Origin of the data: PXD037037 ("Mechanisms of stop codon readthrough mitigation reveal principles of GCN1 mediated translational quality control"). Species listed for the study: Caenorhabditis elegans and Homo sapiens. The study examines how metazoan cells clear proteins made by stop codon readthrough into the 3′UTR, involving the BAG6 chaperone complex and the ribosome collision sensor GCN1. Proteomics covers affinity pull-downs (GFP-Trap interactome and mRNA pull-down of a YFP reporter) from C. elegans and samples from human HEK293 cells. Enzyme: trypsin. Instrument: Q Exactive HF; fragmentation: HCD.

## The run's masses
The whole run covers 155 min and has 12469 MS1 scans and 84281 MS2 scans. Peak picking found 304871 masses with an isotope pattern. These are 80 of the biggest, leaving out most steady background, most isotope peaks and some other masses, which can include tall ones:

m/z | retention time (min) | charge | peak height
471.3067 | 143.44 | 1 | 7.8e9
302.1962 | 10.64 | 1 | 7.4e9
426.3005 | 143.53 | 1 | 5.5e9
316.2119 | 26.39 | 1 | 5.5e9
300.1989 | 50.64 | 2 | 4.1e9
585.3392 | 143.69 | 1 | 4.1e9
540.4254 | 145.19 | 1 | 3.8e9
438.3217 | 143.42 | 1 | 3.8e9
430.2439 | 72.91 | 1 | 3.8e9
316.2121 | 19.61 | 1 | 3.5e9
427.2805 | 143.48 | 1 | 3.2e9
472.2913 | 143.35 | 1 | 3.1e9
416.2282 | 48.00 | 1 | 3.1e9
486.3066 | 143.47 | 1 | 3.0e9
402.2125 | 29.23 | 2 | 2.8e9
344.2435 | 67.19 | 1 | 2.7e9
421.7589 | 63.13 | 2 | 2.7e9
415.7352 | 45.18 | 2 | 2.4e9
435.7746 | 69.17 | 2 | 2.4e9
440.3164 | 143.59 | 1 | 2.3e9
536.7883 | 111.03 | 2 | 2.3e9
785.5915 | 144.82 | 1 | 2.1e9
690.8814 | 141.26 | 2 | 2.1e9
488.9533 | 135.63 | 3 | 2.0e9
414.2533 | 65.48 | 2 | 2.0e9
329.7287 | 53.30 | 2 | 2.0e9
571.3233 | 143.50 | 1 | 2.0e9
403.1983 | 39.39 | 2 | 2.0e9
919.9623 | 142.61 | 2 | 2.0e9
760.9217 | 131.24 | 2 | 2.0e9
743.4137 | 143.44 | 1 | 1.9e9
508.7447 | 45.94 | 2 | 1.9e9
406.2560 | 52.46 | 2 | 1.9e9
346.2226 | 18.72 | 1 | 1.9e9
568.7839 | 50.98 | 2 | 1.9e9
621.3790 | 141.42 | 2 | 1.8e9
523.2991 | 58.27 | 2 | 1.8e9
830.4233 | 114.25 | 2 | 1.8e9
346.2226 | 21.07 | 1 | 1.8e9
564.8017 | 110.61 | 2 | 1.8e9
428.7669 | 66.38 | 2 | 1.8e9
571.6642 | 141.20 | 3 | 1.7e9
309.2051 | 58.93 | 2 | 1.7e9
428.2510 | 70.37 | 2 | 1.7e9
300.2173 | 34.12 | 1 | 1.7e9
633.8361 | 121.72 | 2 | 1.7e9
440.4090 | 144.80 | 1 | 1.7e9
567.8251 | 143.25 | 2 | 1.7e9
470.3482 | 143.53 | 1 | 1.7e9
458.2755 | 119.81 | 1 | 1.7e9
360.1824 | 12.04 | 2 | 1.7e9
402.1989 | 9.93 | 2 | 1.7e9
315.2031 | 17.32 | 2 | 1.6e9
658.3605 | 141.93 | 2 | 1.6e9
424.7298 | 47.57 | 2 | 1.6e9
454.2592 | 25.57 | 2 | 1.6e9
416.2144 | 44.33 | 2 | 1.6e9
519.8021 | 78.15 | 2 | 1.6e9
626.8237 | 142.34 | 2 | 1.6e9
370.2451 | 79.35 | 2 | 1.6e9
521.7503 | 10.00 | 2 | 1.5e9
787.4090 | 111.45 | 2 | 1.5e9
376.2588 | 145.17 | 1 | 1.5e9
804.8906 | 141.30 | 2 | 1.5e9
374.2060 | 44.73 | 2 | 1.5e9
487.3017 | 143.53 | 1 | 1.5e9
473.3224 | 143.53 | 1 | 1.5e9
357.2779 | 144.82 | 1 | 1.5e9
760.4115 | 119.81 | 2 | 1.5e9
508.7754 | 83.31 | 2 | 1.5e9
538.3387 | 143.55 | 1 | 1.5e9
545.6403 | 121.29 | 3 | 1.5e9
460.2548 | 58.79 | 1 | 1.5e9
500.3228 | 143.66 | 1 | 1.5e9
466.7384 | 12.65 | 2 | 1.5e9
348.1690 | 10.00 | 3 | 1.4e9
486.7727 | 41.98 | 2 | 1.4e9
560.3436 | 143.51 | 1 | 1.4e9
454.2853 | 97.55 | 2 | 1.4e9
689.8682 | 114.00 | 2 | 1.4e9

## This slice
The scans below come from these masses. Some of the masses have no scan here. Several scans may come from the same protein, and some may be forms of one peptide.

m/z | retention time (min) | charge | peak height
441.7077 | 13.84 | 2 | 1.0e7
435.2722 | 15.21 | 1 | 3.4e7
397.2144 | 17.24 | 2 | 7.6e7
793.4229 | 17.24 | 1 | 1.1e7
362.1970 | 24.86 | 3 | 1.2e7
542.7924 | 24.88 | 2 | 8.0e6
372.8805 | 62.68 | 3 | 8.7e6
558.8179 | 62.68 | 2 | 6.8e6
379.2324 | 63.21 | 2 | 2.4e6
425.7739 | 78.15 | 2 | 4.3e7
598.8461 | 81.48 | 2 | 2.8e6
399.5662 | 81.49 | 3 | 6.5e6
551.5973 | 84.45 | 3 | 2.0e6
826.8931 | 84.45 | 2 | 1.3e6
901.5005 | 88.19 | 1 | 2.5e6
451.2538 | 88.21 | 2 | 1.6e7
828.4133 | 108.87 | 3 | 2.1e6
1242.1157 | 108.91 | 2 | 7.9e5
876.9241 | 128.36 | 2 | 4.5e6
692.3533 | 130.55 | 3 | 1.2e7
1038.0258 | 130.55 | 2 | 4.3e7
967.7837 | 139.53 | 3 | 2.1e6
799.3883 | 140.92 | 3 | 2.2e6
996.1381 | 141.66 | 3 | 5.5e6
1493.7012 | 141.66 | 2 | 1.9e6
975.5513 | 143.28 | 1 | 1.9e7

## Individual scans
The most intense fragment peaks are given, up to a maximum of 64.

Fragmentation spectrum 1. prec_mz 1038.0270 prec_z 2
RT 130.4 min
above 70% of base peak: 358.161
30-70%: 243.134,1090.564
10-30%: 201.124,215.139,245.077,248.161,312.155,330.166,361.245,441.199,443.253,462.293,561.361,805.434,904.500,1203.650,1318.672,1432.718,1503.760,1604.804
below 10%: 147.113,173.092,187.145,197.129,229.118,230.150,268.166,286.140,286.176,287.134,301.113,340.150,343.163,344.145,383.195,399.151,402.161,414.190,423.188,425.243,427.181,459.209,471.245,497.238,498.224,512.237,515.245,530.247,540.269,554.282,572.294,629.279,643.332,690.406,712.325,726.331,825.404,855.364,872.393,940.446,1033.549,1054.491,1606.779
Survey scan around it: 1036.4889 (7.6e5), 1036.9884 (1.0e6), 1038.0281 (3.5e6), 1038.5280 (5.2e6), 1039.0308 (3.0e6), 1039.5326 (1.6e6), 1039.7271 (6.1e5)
Rank 1: IEDITANDLGEVDEVTITK
Assignment confidence: 0.99
Identified fragments: 147.113 [y1] | 173.092 [int TA] | 201.124 [int VT] | 215.139 [a2] | 229.118 [int DI] | 230.150 [y2-18] | 243.134 [b2] | 245.077 [int ED] | 248.161 [y2] | 268.166 [int ITA-18] | 286.140 [int DLG] | 286.176 [int ITA] | 287.134 [int TAN] | 301.113 [int AND] | 330.166 [a3] | 340.150 [b3-18] | 343.163 [int NDL] | 344.145 [int EVD] | 358.161 [b3] | 361.245 [y3] | 402.161 [int TAND] | 443.253 [a4] | 459.209 [int EDIT] | 462.293 [y4] | 471.245 [b4] | 554.282 [b5-18] | 561.361 [y5] | 572.294 [b5] | 643.332 [b6] | 690.406 [y6] | 805.434 [y7] | 872.393 [b8] | 904.500 [y8] | 1033.549 [y9] | 1090.564 [y10] | 1203.650 [y11] | 1318.672 [y12] | 1432.718 [y13] | 1503.760 [y14] | 1604.804 [y15]

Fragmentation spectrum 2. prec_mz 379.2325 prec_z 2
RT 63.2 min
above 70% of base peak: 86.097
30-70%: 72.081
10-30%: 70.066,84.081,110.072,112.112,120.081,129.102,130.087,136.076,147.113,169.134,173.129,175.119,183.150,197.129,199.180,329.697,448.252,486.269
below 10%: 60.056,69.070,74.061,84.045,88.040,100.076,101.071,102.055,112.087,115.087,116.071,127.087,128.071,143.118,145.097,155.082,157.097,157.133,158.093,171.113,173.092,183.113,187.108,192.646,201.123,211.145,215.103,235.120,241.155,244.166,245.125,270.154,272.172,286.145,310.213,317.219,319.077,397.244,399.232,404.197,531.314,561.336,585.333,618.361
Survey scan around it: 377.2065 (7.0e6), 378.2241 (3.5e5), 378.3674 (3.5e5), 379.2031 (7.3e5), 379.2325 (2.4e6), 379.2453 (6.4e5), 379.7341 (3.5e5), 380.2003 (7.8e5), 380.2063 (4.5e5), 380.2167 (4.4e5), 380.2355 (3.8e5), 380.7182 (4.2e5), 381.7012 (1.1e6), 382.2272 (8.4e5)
Rank 1: VPIVSSR
Assignment confidence: 0.80
Identified fragments: 70.066 [imm P] | 72.081 [imm V] | 86.097 [imm L/I] | 112.087 [imm R-17] | 158.093 [y1-17] | 169.134 [a2] | 175.119 [y1] | 183.150 [int PI-28] | 187.108 [int VS] | 197.129 [b2] | 211.145 [int PI] | 245.125 [y2-17] | 310.213 [b3] | 329.697 [y6^2+] | 397.244 [int PIVS] | 448.252 [y4] | 561.336 [y5]

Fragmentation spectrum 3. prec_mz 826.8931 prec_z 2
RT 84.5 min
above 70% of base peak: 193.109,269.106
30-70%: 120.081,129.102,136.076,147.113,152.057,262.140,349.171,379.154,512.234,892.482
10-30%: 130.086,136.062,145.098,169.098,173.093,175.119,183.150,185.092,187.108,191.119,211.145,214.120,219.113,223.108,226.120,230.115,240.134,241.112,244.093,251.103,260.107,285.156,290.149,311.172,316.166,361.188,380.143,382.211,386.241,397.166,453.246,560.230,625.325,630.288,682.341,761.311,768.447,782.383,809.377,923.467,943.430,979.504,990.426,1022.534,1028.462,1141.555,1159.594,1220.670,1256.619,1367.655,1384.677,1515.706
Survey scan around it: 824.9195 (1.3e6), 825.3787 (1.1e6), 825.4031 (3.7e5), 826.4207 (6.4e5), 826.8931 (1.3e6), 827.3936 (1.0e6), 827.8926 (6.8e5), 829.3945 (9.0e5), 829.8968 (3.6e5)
Rank 1: HMQYNSPLGIYSDK
Assignment confidence: 0.99
Identified fragments: 129.102 [y1-18] | 130.086 [y1-17] | 136.076 [imm Y] | 147.113 [y1] | 183.150 [int PL-28] | 185.092 [int SP] | 211.145 [int PL] | 223.108 [int YS-28] | 241.112 [a2] | 251.103 [int YS] | 260.107 [int MQ] | 262.140 [y2] | 269.106 [b2] | 349.171 [y3] | 379.154 [b3-18] | 380.143 [b3-17] | 397.166 [b3] | 512.234 [y4] | 560.230 [b4] | 625.325 [y5] | 682.341 [y6] | 761.311 [b6] | 892.482 [y8] | 979.504 [y9] | 1028.462 [b9] | 1141.555 [b10] | 1256.619 [y11] | 1367.655 [y12-17] | 1384.677 [y12] | 1515.706 [y13]

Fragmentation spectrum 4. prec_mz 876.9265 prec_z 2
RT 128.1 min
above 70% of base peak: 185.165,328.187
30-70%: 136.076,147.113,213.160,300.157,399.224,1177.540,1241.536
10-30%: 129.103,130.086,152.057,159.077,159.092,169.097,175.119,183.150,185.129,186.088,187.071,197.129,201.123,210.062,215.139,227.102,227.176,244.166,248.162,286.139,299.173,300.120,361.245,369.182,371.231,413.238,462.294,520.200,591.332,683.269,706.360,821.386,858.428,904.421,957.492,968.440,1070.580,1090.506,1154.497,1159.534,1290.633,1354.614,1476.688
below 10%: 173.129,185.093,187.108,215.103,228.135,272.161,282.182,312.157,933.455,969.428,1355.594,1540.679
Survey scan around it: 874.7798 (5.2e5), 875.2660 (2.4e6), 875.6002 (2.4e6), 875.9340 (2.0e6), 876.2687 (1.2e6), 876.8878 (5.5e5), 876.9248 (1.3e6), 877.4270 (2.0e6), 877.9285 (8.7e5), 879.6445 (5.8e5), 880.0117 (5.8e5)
Rank 1: LVDALSWM[Oxidation]DDETLTK
Assignment confidence: 0.99
Identified fragments: 129.103 [y1-18] | 130.086 [y1-17] | 147.113 [y1] | 159.077 [int DA-28] | 159.092 [imm W] | 173.129 [int LS-28] | 185.129 [int AL] | 185.165 [a2] | 187.071 [int DA] | 187.108 [int VD-28] | 197.129 [int TL-18] | 201.123 [int LS] | 213.160 [b2] | 215.103 [int VD] | 215.139 [int TL] | 248.162 [y2] | 272.161 [int ALS] | 286.139 [int VDA] | 300.157 [int DAL] | 328.187 [b3] | 361.245 [y3] | 371.231 [a4] | 399.224 [b4] | 462.294 [y4] | 591.332 [y5] | 706.360 [y6] | 821.386 [y7] | 904.421 [y8-64] | 968.440 [y8] | 1090.506 [y9-64] | 1154.497 [y9] | 1177.540 [y10-64] | 1241.536 [y10] | 1354.614 [y11] | 1476.688 [y13-64] | 1540.679 [y13]

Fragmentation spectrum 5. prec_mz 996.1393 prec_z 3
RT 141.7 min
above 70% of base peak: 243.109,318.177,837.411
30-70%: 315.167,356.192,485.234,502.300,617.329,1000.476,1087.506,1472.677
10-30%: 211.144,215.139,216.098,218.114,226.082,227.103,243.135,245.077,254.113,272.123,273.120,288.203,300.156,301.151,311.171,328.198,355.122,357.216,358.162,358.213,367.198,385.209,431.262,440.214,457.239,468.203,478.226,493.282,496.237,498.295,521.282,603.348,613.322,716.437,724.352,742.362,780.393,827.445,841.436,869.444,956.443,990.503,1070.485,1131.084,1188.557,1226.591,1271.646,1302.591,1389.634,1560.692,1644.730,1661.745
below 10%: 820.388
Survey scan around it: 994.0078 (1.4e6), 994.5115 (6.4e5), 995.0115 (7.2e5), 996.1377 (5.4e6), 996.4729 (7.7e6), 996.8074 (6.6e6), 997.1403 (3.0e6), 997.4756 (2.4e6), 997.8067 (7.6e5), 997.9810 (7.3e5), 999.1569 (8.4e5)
Rank 1: NAGLEPSSIIDEVTGNSNTSYGYDALNGK
Assignment confidence: 0.99
Identified fragments: 215.139 [int LE-28] | 216.098 [int NT] | 226.082 [b3-17] | 227.103 [int EP] | 243.109 [b3] | 243.135 [int LE] | 245.077 [int DE] | 254.113 [int PSS-18] | 272.123 [int PSS] | 273.120 [int TGN] | 300.156 [int GLE] | 301.151 [y3-17] | 318.177 [y3] | 328.198 [a4] | 356.192 [b4] | 358.162 [int IDE] | 385.209 [int PSSI] | 431.262 [y4] | 457.239 [a5] | 485.234 [b5] | 498.295 [int PSSII] | 502.300 [y5] | 613.322 [int PSSIID] | 617.329 [y6] | 780.393 [y7] | 820.388 [y8-17] | 837.411 [y8] | 869.444 [b9] | 1000.476 [y9] | 1070.485 [y10-17] | 1087.506 [y10] | 1188.557 [y11] | 1226.591 [b12] | 1302.591 [y12] | 1389.634 [y13] | 1560.692 [y15] | 1644.730 [y16-17] | 1661.745 [y16]

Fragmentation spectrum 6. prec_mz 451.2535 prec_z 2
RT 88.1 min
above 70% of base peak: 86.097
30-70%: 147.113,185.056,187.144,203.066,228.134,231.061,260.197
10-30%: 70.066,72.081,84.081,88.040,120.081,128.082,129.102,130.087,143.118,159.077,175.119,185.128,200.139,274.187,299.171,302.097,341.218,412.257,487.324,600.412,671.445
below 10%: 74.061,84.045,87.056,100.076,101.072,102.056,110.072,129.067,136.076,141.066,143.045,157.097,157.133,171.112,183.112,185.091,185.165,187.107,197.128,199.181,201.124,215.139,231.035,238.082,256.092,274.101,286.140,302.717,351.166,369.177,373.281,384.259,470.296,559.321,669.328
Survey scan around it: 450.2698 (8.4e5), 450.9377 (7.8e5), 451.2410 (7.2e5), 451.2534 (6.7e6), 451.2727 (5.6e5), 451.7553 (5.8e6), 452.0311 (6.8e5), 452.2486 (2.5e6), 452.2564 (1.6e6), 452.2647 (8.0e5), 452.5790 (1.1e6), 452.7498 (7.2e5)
Rank 1: DDAINILK
Assignment confidence: 0.99
Identified fragments: 84.081 [imm K-17] | 86.097 [imm L/I] | 87.056 [imm N] | 88.040 [a1] | 129.102 [y1-18] | 130.087 [y1-17] | 147.113 [y1] | 157.133 [int AI-28] | 185.128 [int AI] | 200.139 [int IN-28] | 203.066 [a2] | 228.134 [int IN] | 231.061 [b2] | 260.197 [y2] | 274.101 [a3] | 299.171 [int AIN] | 302.097 [b3] | 341.218 [int INI] | 373.281 [y3] | 412.257 [int AINI] | 470.296 [y4-17] | 487.324 [y4] | 600.412 [y5] | 671.445 [y6]

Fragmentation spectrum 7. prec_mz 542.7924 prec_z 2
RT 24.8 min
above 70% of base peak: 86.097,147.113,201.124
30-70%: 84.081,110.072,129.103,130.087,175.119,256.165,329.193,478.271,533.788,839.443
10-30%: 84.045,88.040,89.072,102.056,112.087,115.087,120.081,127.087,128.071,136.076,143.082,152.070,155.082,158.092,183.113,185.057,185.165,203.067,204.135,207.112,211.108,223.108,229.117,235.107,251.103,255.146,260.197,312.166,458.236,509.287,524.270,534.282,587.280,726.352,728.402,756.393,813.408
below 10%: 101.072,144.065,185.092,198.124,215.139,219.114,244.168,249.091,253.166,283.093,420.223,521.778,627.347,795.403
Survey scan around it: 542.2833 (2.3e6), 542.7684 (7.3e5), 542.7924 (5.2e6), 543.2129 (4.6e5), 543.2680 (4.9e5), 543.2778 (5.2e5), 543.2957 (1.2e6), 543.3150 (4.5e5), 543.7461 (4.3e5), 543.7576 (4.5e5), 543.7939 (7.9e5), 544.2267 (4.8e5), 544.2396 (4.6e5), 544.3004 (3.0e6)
Rank 1: EVLREEGPR
Assignment confidence: 0.99
Identified fragments: 84.045 [imm E-18] | 86.097 [imm L/I] | 102.056 [a1] | 112.087 [imm R-17] | 127.087 [int GP-28] | 155.082 [int GP] | 158.092 [y1-17] | 175.119 [y1] | 201.124 [a2] | 211.108 [b2-18] | 229.117 [b2] | 255.146 [y2-17] | 312.166 [y3-17] | 329.193 [y3] | 420.223 [y7-17^2+] | 458.236 [y4] | 478.271 [y8^2+] | 533.788 [precursor-18^2+] | 534.282 [precursor-17^2+] | 587.280 [y5] | 627.347 [b5] | 726.352 [y6-17] | 756.393 [b6] | 795.403 [b7-18] | 813.408 [b7] | 839.443 [y7-17]

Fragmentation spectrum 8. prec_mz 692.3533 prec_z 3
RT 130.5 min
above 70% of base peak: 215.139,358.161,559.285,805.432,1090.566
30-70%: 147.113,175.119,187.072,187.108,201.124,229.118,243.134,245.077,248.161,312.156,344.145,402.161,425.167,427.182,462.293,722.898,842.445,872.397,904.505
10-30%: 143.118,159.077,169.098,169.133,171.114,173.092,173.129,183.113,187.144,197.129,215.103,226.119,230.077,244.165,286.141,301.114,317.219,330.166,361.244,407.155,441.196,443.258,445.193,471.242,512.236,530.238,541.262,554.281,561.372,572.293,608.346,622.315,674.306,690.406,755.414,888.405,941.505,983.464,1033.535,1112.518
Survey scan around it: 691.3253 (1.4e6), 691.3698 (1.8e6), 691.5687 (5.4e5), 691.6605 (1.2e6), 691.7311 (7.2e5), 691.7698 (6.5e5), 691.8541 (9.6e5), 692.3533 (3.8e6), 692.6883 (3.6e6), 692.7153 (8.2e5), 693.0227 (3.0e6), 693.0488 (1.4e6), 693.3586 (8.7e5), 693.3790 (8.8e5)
The same neutral mass as scan 1, at another charge and at about the same time. Shared peaks include that scan's y2, y3, y4, y6, y7, y8, y9 and y10.
Rank 1: IEDITANDLGEVDEVTITK
Assignment confidence: 0.99
Identified fragments: 143.118 [int LG-28] | 147.113 [y1] | 159.077 [int GE-28] | 171.114 [int LG] | 173.092 [int TA] | 173.129 [int VT-28] | 183.113 [int VT-18] | 187.072 [int GE] | 187.108 [int VD-28] | 201.124 [int VT] | 215.103 [int VD] | 215.139 [a2] | 229.118 [int DI] | 230.077 [int ND] | 243.134 [b2] | 245.077 [int ED] | 248.161 [y2] | 286.141 [int DLG] | 301.114 [int AND] | 330.166 [a3] | 344.145 [int EVD] | 358.161 [b3] | 361.244 [y3] | 402.161 [int TAND] | 445.193 [int DEVT] | 462.293 [y4] | 471.242 [b4] | 554.281 [b5-18] | 572.293 [b5] | 690.406 [y6] | 805.432 [y7] | 872.397 [b8] | 904.505 [y8] | 1033.535 [y9] | 1090.566 [y10]

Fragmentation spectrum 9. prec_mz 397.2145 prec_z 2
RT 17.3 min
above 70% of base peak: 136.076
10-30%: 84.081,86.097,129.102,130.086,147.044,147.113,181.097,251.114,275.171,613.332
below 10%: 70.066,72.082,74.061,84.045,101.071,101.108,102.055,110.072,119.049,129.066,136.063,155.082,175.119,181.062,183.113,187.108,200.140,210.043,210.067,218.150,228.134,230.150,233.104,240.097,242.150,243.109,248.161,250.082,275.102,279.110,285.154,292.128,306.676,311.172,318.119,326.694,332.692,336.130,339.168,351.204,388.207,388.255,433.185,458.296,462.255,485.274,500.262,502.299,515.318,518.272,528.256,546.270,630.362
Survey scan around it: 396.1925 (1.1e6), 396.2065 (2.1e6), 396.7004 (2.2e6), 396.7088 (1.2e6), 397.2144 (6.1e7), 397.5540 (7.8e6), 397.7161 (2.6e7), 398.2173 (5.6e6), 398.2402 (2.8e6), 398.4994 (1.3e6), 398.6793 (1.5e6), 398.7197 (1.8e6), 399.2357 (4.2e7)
Rank 1: YQNLGAK
Assignment confidence: 0.99
Identified fragments: 84.045 [imm Q-17] | 84.081 [imm K-17] | 86.097 [imm L/I] | 101.071 [imm Q] | 101.108 [imm K] | 129.066 [int GA] | 129.102 [y1-18] | 130.086 [y1-17] | 136.076 [imm Y] | 147.113 [y1] | 200.140 [y2-18] | 218.150 [y2] | 228.134 [int NL] | 242.150 [int LGA] | 243.109 [int QN] | 275.102 [b2-17] | 275.171 [y3] | 285.154 [int NLG] | 292.128 [b2] | 388.207 [precursor-18^2+] | 388.255 [y4] | 485.274 [y5-17] | 502.299 [y5] | 613.332 [y6-17] | 630.362 [y6]

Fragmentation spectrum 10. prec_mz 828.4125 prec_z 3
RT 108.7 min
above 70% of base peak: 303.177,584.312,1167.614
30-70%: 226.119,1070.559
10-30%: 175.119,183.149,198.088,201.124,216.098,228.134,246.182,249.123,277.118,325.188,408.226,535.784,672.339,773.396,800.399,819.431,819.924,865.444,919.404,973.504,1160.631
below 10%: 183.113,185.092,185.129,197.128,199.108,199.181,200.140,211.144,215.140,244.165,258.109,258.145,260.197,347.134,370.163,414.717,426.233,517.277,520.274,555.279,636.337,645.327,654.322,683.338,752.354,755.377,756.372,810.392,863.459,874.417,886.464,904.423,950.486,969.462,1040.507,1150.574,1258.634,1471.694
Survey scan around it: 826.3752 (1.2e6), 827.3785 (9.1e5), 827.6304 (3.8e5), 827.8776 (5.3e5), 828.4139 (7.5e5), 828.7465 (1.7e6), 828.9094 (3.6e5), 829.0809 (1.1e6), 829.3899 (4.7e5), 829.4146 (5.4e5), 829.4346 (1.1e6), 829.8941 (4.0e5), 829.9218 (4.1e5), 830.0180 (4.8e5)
Rank 1: EFAPQVTEQSAQPPSLQQVDQR
Assignment confidence: 0.99
Identified fragments: 175.119 [y1] | 183.113 [int VT-18] | 185.092 [int PS] | 198.088 [int QS-18] | 200.140 [int QV-28] | 201.124 [int VT] | 216.098 [int QS] | 226.119 [int PQ] | 228.134 [int QV] | 249.123 [a2] | 258.109 [int EQ] | 277.118 [b2] | 303.177 [y2] | 325.188 [int PQV] | 426.233 [int PQVT] | 517.277 [y4] | 535.784 [y9^2+] | 555.279 [int PQVTE] | 584.312 [y10^2+] | 645.327 [y5] | 654.322 [b6-18] | 672.339 [b6] | 683.338 [int PQVTEQ] | 755.377 [b7-18] | 756.372 [y6-17] | 773.396 [b7] | 886.464 [y7] | 973.504 [y8] | 1070.559 [y9] | 1150.574 [y10-17] | 1167.614 [y10]

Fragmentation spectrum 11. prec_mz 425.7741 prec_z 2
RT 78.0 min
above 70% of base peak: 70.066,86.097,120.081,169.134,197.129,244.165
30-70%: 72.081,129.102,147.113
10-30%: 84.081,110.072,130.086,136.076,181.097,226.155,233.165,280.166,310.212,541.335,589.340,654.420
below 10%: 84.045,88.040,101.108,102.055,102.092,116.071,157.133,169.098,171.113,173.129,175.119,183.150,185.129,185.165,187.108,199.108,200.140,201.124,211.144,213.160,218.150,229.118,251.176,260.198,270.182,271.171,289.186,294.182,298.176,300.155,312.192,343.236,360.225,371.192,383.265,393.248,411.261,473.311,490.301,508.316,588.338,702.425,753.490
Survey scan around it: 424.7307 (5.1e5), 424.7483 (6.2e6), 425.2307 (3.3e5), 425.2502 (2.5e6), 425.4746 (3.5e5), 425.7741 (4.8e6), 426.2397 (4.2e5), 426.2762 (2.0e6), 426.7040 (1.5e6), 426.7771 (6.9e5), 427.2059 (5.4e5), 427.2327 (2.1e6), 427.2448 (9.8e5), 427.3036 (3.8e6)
Rank 1: VLPPLSPK
Assignment confidence: 0.25
Identified fragments: 70.066 [imm P] | 72.081 [imm V] | 84.081 [imm K-17] | 86.097 [imm L/I] | 101.108 [imm K] | 129.102 [y1-18] | 130.086 [y1-17] | 147.113 [y1] | 185.165 [a2] | 213.160 [b2] | 226.155 [y2-18] | 244.165 [y2] | 271.171 [y5^2+] | 280.166 [int PLS-18] | 298.176 [int PLS] | 310.212 [b3] | 541.335 [y5]

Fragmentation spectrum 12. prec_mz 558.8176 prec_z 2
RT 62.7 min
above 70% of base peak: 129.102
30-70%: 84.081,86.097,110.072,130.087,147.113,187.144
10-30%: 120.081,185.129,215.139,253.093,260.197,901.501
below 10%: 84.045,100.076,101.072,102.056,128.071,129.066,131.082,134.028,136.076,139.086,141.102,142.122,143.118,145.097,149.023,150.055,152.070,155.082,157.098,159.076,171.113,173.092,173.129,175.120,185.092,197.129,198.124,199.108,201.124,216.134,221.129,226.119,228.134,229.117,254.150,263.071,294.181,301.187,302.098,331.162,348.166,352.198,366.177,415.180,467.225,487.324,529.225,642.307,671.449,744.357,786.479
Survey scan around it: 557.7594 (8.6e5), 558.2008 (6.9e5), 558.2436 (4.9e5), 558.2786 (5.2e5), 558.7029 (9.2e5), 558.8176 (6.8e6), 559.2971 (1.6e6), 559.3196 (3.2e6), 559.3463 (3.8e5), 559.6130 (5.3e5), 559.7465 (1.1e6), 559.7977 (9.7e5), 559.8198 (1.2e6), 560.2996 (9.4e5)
Compared with scan 6, the neutral mass is about 215.13 Da heavier. Shared peaks include that scan's y1, y2, y4 and y6.
Rank 1: SKDDAINILK
Assignment confidence: 0.99
Identified fragments: 84.081 [imm K-17] | 86.097 [imm L/I] | 129.102 [y1-18] | 130.087 [y1-17] | 147.113 [y1] | 198.124 [b2-18] | 199.108 [b2-17] | 216.134 [b2] | 260.197 [y2] | 302.098 [int DDA] | 331.162 [b3] | 415.180 [int DDAI] | 487.324 [y4] | 671.449 [y6] | 744.357 [b7] | 786.479 [y7] | 901.501 [y8]

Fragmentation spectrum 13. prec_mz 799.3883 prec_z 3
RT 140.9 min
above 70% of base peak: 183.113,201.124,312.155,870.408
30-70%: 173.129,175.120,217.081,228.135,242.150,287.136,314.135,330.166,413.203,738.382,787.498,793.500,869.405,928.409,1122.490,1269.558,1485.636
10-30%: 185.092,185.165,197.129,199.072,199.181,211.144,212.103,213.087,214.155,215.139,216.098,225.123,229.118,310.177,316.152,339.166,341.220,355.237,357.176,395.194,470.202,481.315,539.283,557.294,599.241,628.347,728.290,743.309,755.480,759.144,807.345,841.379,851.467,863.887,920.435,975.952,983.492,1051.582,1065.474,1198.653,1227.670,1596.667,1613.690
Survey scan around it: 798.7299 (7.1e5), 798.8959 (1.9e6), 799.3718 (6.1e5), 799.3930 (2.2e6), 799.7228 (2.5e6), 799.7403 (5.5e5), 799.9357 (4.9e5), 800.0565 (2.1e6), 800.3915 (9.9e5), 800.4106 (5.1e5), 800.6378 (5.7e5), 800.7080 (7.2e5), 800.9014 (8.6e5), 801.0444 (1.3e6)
Rank 1: LSEVQLIQSEFGHSLEEC[Carbamidomethyl]YK
Assignment confidence: 0.99
Identified fragments: 173.129 [a2] | 183.113 [b2-18] | 199.072 [int SE-18] | 201.124 [b2] | 214.155 [int QL-28] | 216.098 [int QS] | 217.081 [int SE] | 228.135 [int VQ] | 229.118 [int EV] | 242.150 [int QL] | 310.177 [y2] | 312.155 [b3-18] | 316.152 [int SEV] | 330.166 [b3] | 339.166 [int EVQ-18] | 341.220 [int VQL] | 355.237 [int QLI] | 357.176 [int EVQ] | 470.202 [y3] | 539.283 [b5-18] | 557.294 [b5] | 599.241 [y4] | 728.290 [y5] | 743.309 [y12^2+] | 807.345 [y13^2+] | 841.379 [y6] | 863.887 [y14^2+] | 920.435 [y15^2+] | 928.409 [y7] | 975.952 [y16-17^2+] | 1065.474 [y8] | 1122.490 [y9] | 1269.558 [y10] | 1485.636 [y12] | 1596.667 [y13-17] | 1613.690 [y13]

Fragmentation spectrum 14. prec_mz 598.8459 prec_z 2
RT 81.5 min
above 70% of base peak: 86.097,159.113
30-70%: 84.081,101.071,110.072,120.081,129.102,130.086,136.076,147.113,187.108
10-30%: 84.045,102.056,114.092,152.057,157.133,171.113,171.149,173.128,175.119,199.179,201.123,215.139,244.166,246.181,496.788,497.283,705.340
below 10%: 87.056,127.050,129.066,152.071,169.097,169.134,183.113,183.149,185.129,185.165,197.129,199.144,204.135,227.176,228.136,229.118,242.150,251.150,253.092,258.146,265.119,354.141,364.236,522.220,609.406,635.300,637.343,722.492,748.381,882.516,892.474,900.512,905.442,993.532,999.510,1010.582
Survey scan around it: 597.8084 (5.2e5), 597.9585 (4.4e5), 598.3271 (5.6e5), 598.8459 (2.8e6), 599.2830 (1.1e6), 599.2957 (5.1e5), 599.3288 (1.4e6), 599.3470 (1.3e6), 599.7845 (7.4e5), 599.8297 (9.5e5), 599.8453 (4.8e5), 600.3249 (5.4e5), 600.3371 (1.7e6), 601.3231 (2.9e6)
Rank 1: SVQC[Carbamidomethyl]LHLLVK
Assignment confidence: 0.99
Identified fragments: 84.045 [imm Q-17] | 84.081 [imm K-17] | 86.097 [imm L/I] | 101.071 [imm Q] | 110.072 [imm H] | 129.102 [y1-18] | 130.086 [y1-17] | 147.113 [y1] | 159.113 [a2] | 169.097 [b2-18] | 187.108 [b2] | 199.179 [int LL-28] | 227.176 [int LL] | 228.136 [int VQ] | 246.181 [y2] | 251.150 [int LH] | 364.236 [int LHL] | 497.283 [y8-17^2+] | 609.406 [y5] | 722.492 [y6] | 882.516 [y7] | 1010.582 [y8]

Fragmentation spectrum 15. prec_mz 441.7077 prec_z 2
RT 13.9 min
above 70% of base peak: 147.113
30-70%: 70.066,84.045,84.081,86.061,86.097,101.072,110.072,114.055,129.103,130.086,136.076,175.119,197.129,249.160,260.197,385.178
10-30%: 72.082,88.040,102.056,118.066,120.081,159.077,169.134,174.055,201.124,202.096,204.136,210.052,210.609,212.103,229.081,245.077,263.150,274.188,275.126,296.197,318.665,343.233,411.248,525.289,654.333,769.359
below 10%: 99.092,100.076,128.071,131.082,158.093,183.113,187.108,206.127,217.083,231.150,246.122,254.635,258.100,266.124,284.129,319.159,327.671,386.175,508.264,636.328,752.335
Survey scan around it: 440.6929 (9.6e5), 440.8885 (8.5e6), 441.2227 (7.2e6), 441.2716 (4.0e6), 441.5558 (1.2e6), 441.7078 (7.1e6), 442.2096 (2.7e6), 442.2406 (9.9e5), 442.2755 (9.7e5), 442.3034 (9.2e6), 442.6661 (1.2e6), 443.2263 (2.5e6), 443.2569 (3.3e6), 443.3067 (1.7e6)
Rank 1: [Acetyl]-ADENHVR
Assignment confidence: 0.99
Identified fragments: 72.082 [imm V] | 84.045 [imm E-18] | 86.061 [a1] | 88.040 [imm D] | 102.056 [imm E] | 110.072 [imm H] | 114.055 [b1] | 158.093 [y1-17] | 175.119 [y1] | 229.081 [b2] | 254.635 [y4-17^2+] | 263.150 [y4^2+] | 274.188 [y2] | 318.665 [y5-18^2+] | 319.159 [y5-17^2+] | 327.671 [y5^2+] | 411.248 [y3] | 508.264 [y4-17] | 525.289 [y4] | 636.328 [y5-18] | 654.333 [y5] | 752.335 [y6-17] | 769.359 [y6]

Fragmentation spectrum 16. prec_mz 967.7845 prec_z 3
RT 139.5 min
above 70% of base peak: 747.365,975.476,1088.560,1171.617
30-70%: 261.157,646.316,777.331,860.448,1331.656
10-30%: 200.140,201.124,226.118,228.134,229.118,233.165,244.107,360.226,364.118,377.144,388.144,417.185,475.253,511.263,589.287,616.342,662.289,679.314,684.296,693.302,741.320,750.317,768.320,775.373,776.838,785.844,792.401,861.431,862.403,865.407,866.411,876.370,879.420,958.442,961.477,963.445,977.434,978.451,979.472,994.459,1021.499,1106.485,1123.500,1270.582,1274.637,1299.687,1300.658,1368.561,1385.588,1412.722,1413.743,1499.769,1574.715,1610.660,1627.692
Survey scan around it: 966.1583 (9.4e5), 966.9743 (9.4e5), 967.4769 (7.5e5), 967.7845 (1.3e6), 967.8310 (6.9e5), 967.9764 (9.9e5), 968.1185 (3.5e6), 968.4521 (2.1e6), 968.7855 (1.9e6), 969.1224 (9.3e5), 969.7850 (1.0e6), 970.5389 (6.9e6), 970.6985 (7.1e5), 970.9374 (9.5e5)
Rank 1: QVQHGEISDEFDNAGWLDITGNDVNK
Assignment confidence: 0.99
Identified fragments: 200.140 [a2] | 201.124 [int IS] | 228.134 [b2] | 229.118 [int LD] | 244.107 [int GW] | 261.157 [y2] | 360.226 [y3] | 377.144 [int FDN] | 388.144 [int TGND] | 475.253 [y4] | 589.287 [y5] | 646.316 [y6] | 662.289 [b6-17] | 679.314 [b6] | 684.296 [b12-18^2+] | 693.302 [b12^2+] | 741.320 [b13-18^2+] | 747.365 [y7] | 750.317 [b13^2+] | 775.373 [b7-17] | 776.838 [b14-18^2+] | 777.331 [b14-17^2+] | 785.844 [b14^2+] | 792.401 [b7] | 860.448 [y8] | 861.431 [b8-18] | 862.403 [b8-17] | 958.442 [y9-17] | 975.476 [y9] | 977.434 [b9-17] | 994.459 [b9] | 1088.560 [y10] | 1106.485 [b10-17] | 1123.500 [b10] | 1270.582 [b11] | 1274.637 [y11] | 1331.656 [y12] | 1368.561 [b12-17] | 1385.588 [b12] | 1610.660 [b15-17] | 1627.692 [b15]

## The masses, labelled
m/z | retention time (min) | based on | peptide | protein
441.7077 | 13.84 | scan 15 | [Acetyl]-ADENHVR | Golgi resident protein GCP60 (A0A078BQL1)
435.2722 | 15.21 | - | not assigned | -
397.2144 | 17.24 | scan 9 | YQNLGAK | hsp-60
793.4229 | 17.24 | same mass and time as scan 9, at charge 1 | YQNLGAK | hsp-60
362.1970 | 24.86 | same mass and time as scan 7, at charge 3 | EVLREEGPR | dif-1
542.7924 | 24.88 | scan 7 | EVLREEGPR | dif-1
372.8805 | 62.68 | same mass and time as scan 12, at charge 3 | SKDDAINILK | pinn-1
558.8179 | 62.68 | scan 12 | SKDDAINILK | pinn-1
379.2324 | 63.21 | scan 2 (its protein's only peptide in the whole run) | VPIVSSR (uncertain) | TMEM132D, if the peptide is right (rests on one peptide)
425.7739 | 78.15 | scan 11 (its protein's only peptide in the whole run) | VLPPLSPK (only a guess) | HYDIN, if the peptide is right (rests on one peptide)
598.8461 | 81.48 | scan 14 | SVQC[Carbamidomethyl]LHLLVK | pinn-1
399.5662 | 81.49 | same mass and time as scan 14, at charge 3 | SVQC[Carbamidomethyl]LHLLVK | pinn-1
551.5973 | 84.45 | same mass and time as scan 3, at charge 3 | HMQYNSPLGIYSDK | alp-1
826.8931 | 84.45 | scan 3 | HMQYNSPLGIYSDK | alp-1
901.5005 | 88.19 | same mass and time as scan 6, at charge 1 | DDAINILK | pinn-1
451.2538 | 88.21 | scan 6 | DDAINILK | pinn-1
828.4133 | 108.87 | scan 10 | EFAPQVTEQSAQPPSLQQVDQR | Golgi resident protein GCP60 (A0A078BQL1)
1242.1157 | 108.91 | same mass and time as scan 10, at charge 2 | EFAPQVTEQSAQPPSLQQVDQR | Golgi resident protein GCP60 (A0A078BQL1)
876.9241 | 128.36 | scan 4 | LVDALSWM[Oxidation]DDETLTK | fard-1
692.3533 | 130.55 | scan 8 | IEDITANDLGEVDEVTITK | hsp-60
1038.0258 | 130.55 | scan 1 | IEDITANDLGEVDEVTITK | hsp-60
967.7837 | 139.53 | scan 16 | QVQHGEISDEFDNAGWLDITGNDVNK | Golgi resident protein GCP60 (A0A078BQL1)
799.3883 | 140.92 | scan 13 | LSEVQLIQSEFGHSLEEC[Carbamidomethyl]YK | Golgi resident protein GCP60 (A0A078BQL1)
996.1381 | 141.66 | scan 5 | NAGLEPSSIIDEVTGNSNTSYGYDALNGK | hsp-60
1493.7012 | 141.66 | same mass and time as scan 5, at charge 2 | NAGLEPSSIIDEVTGNSNTSYGYDALNGK | hsp-60
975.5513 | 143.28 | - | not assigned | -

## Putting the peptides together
- Scans 1, 5, 8 and 9: 3 peptides of Chaperonin homolog Hsp-60, mitochondrial (hsp-60, P50140). These scans cover residues 81-87, 325-343 and 473-501 of its 568 residues.
- Scans 6, 12 and 14: 3 peptides of Peptidyl-prolyl cis-trans isomerase (pinn-1, Q9N492). These scans cover residues 49-58 and 76-85 of its 161 residues.
- Scans 10, 13, 15 and 16: 4 peptides of Golgi resident protein GCP60 (CELE_Y41E3.7, A0A078BQL1). These scans cover residues 2-28, 59-84 and 129-150 of its 448 residues.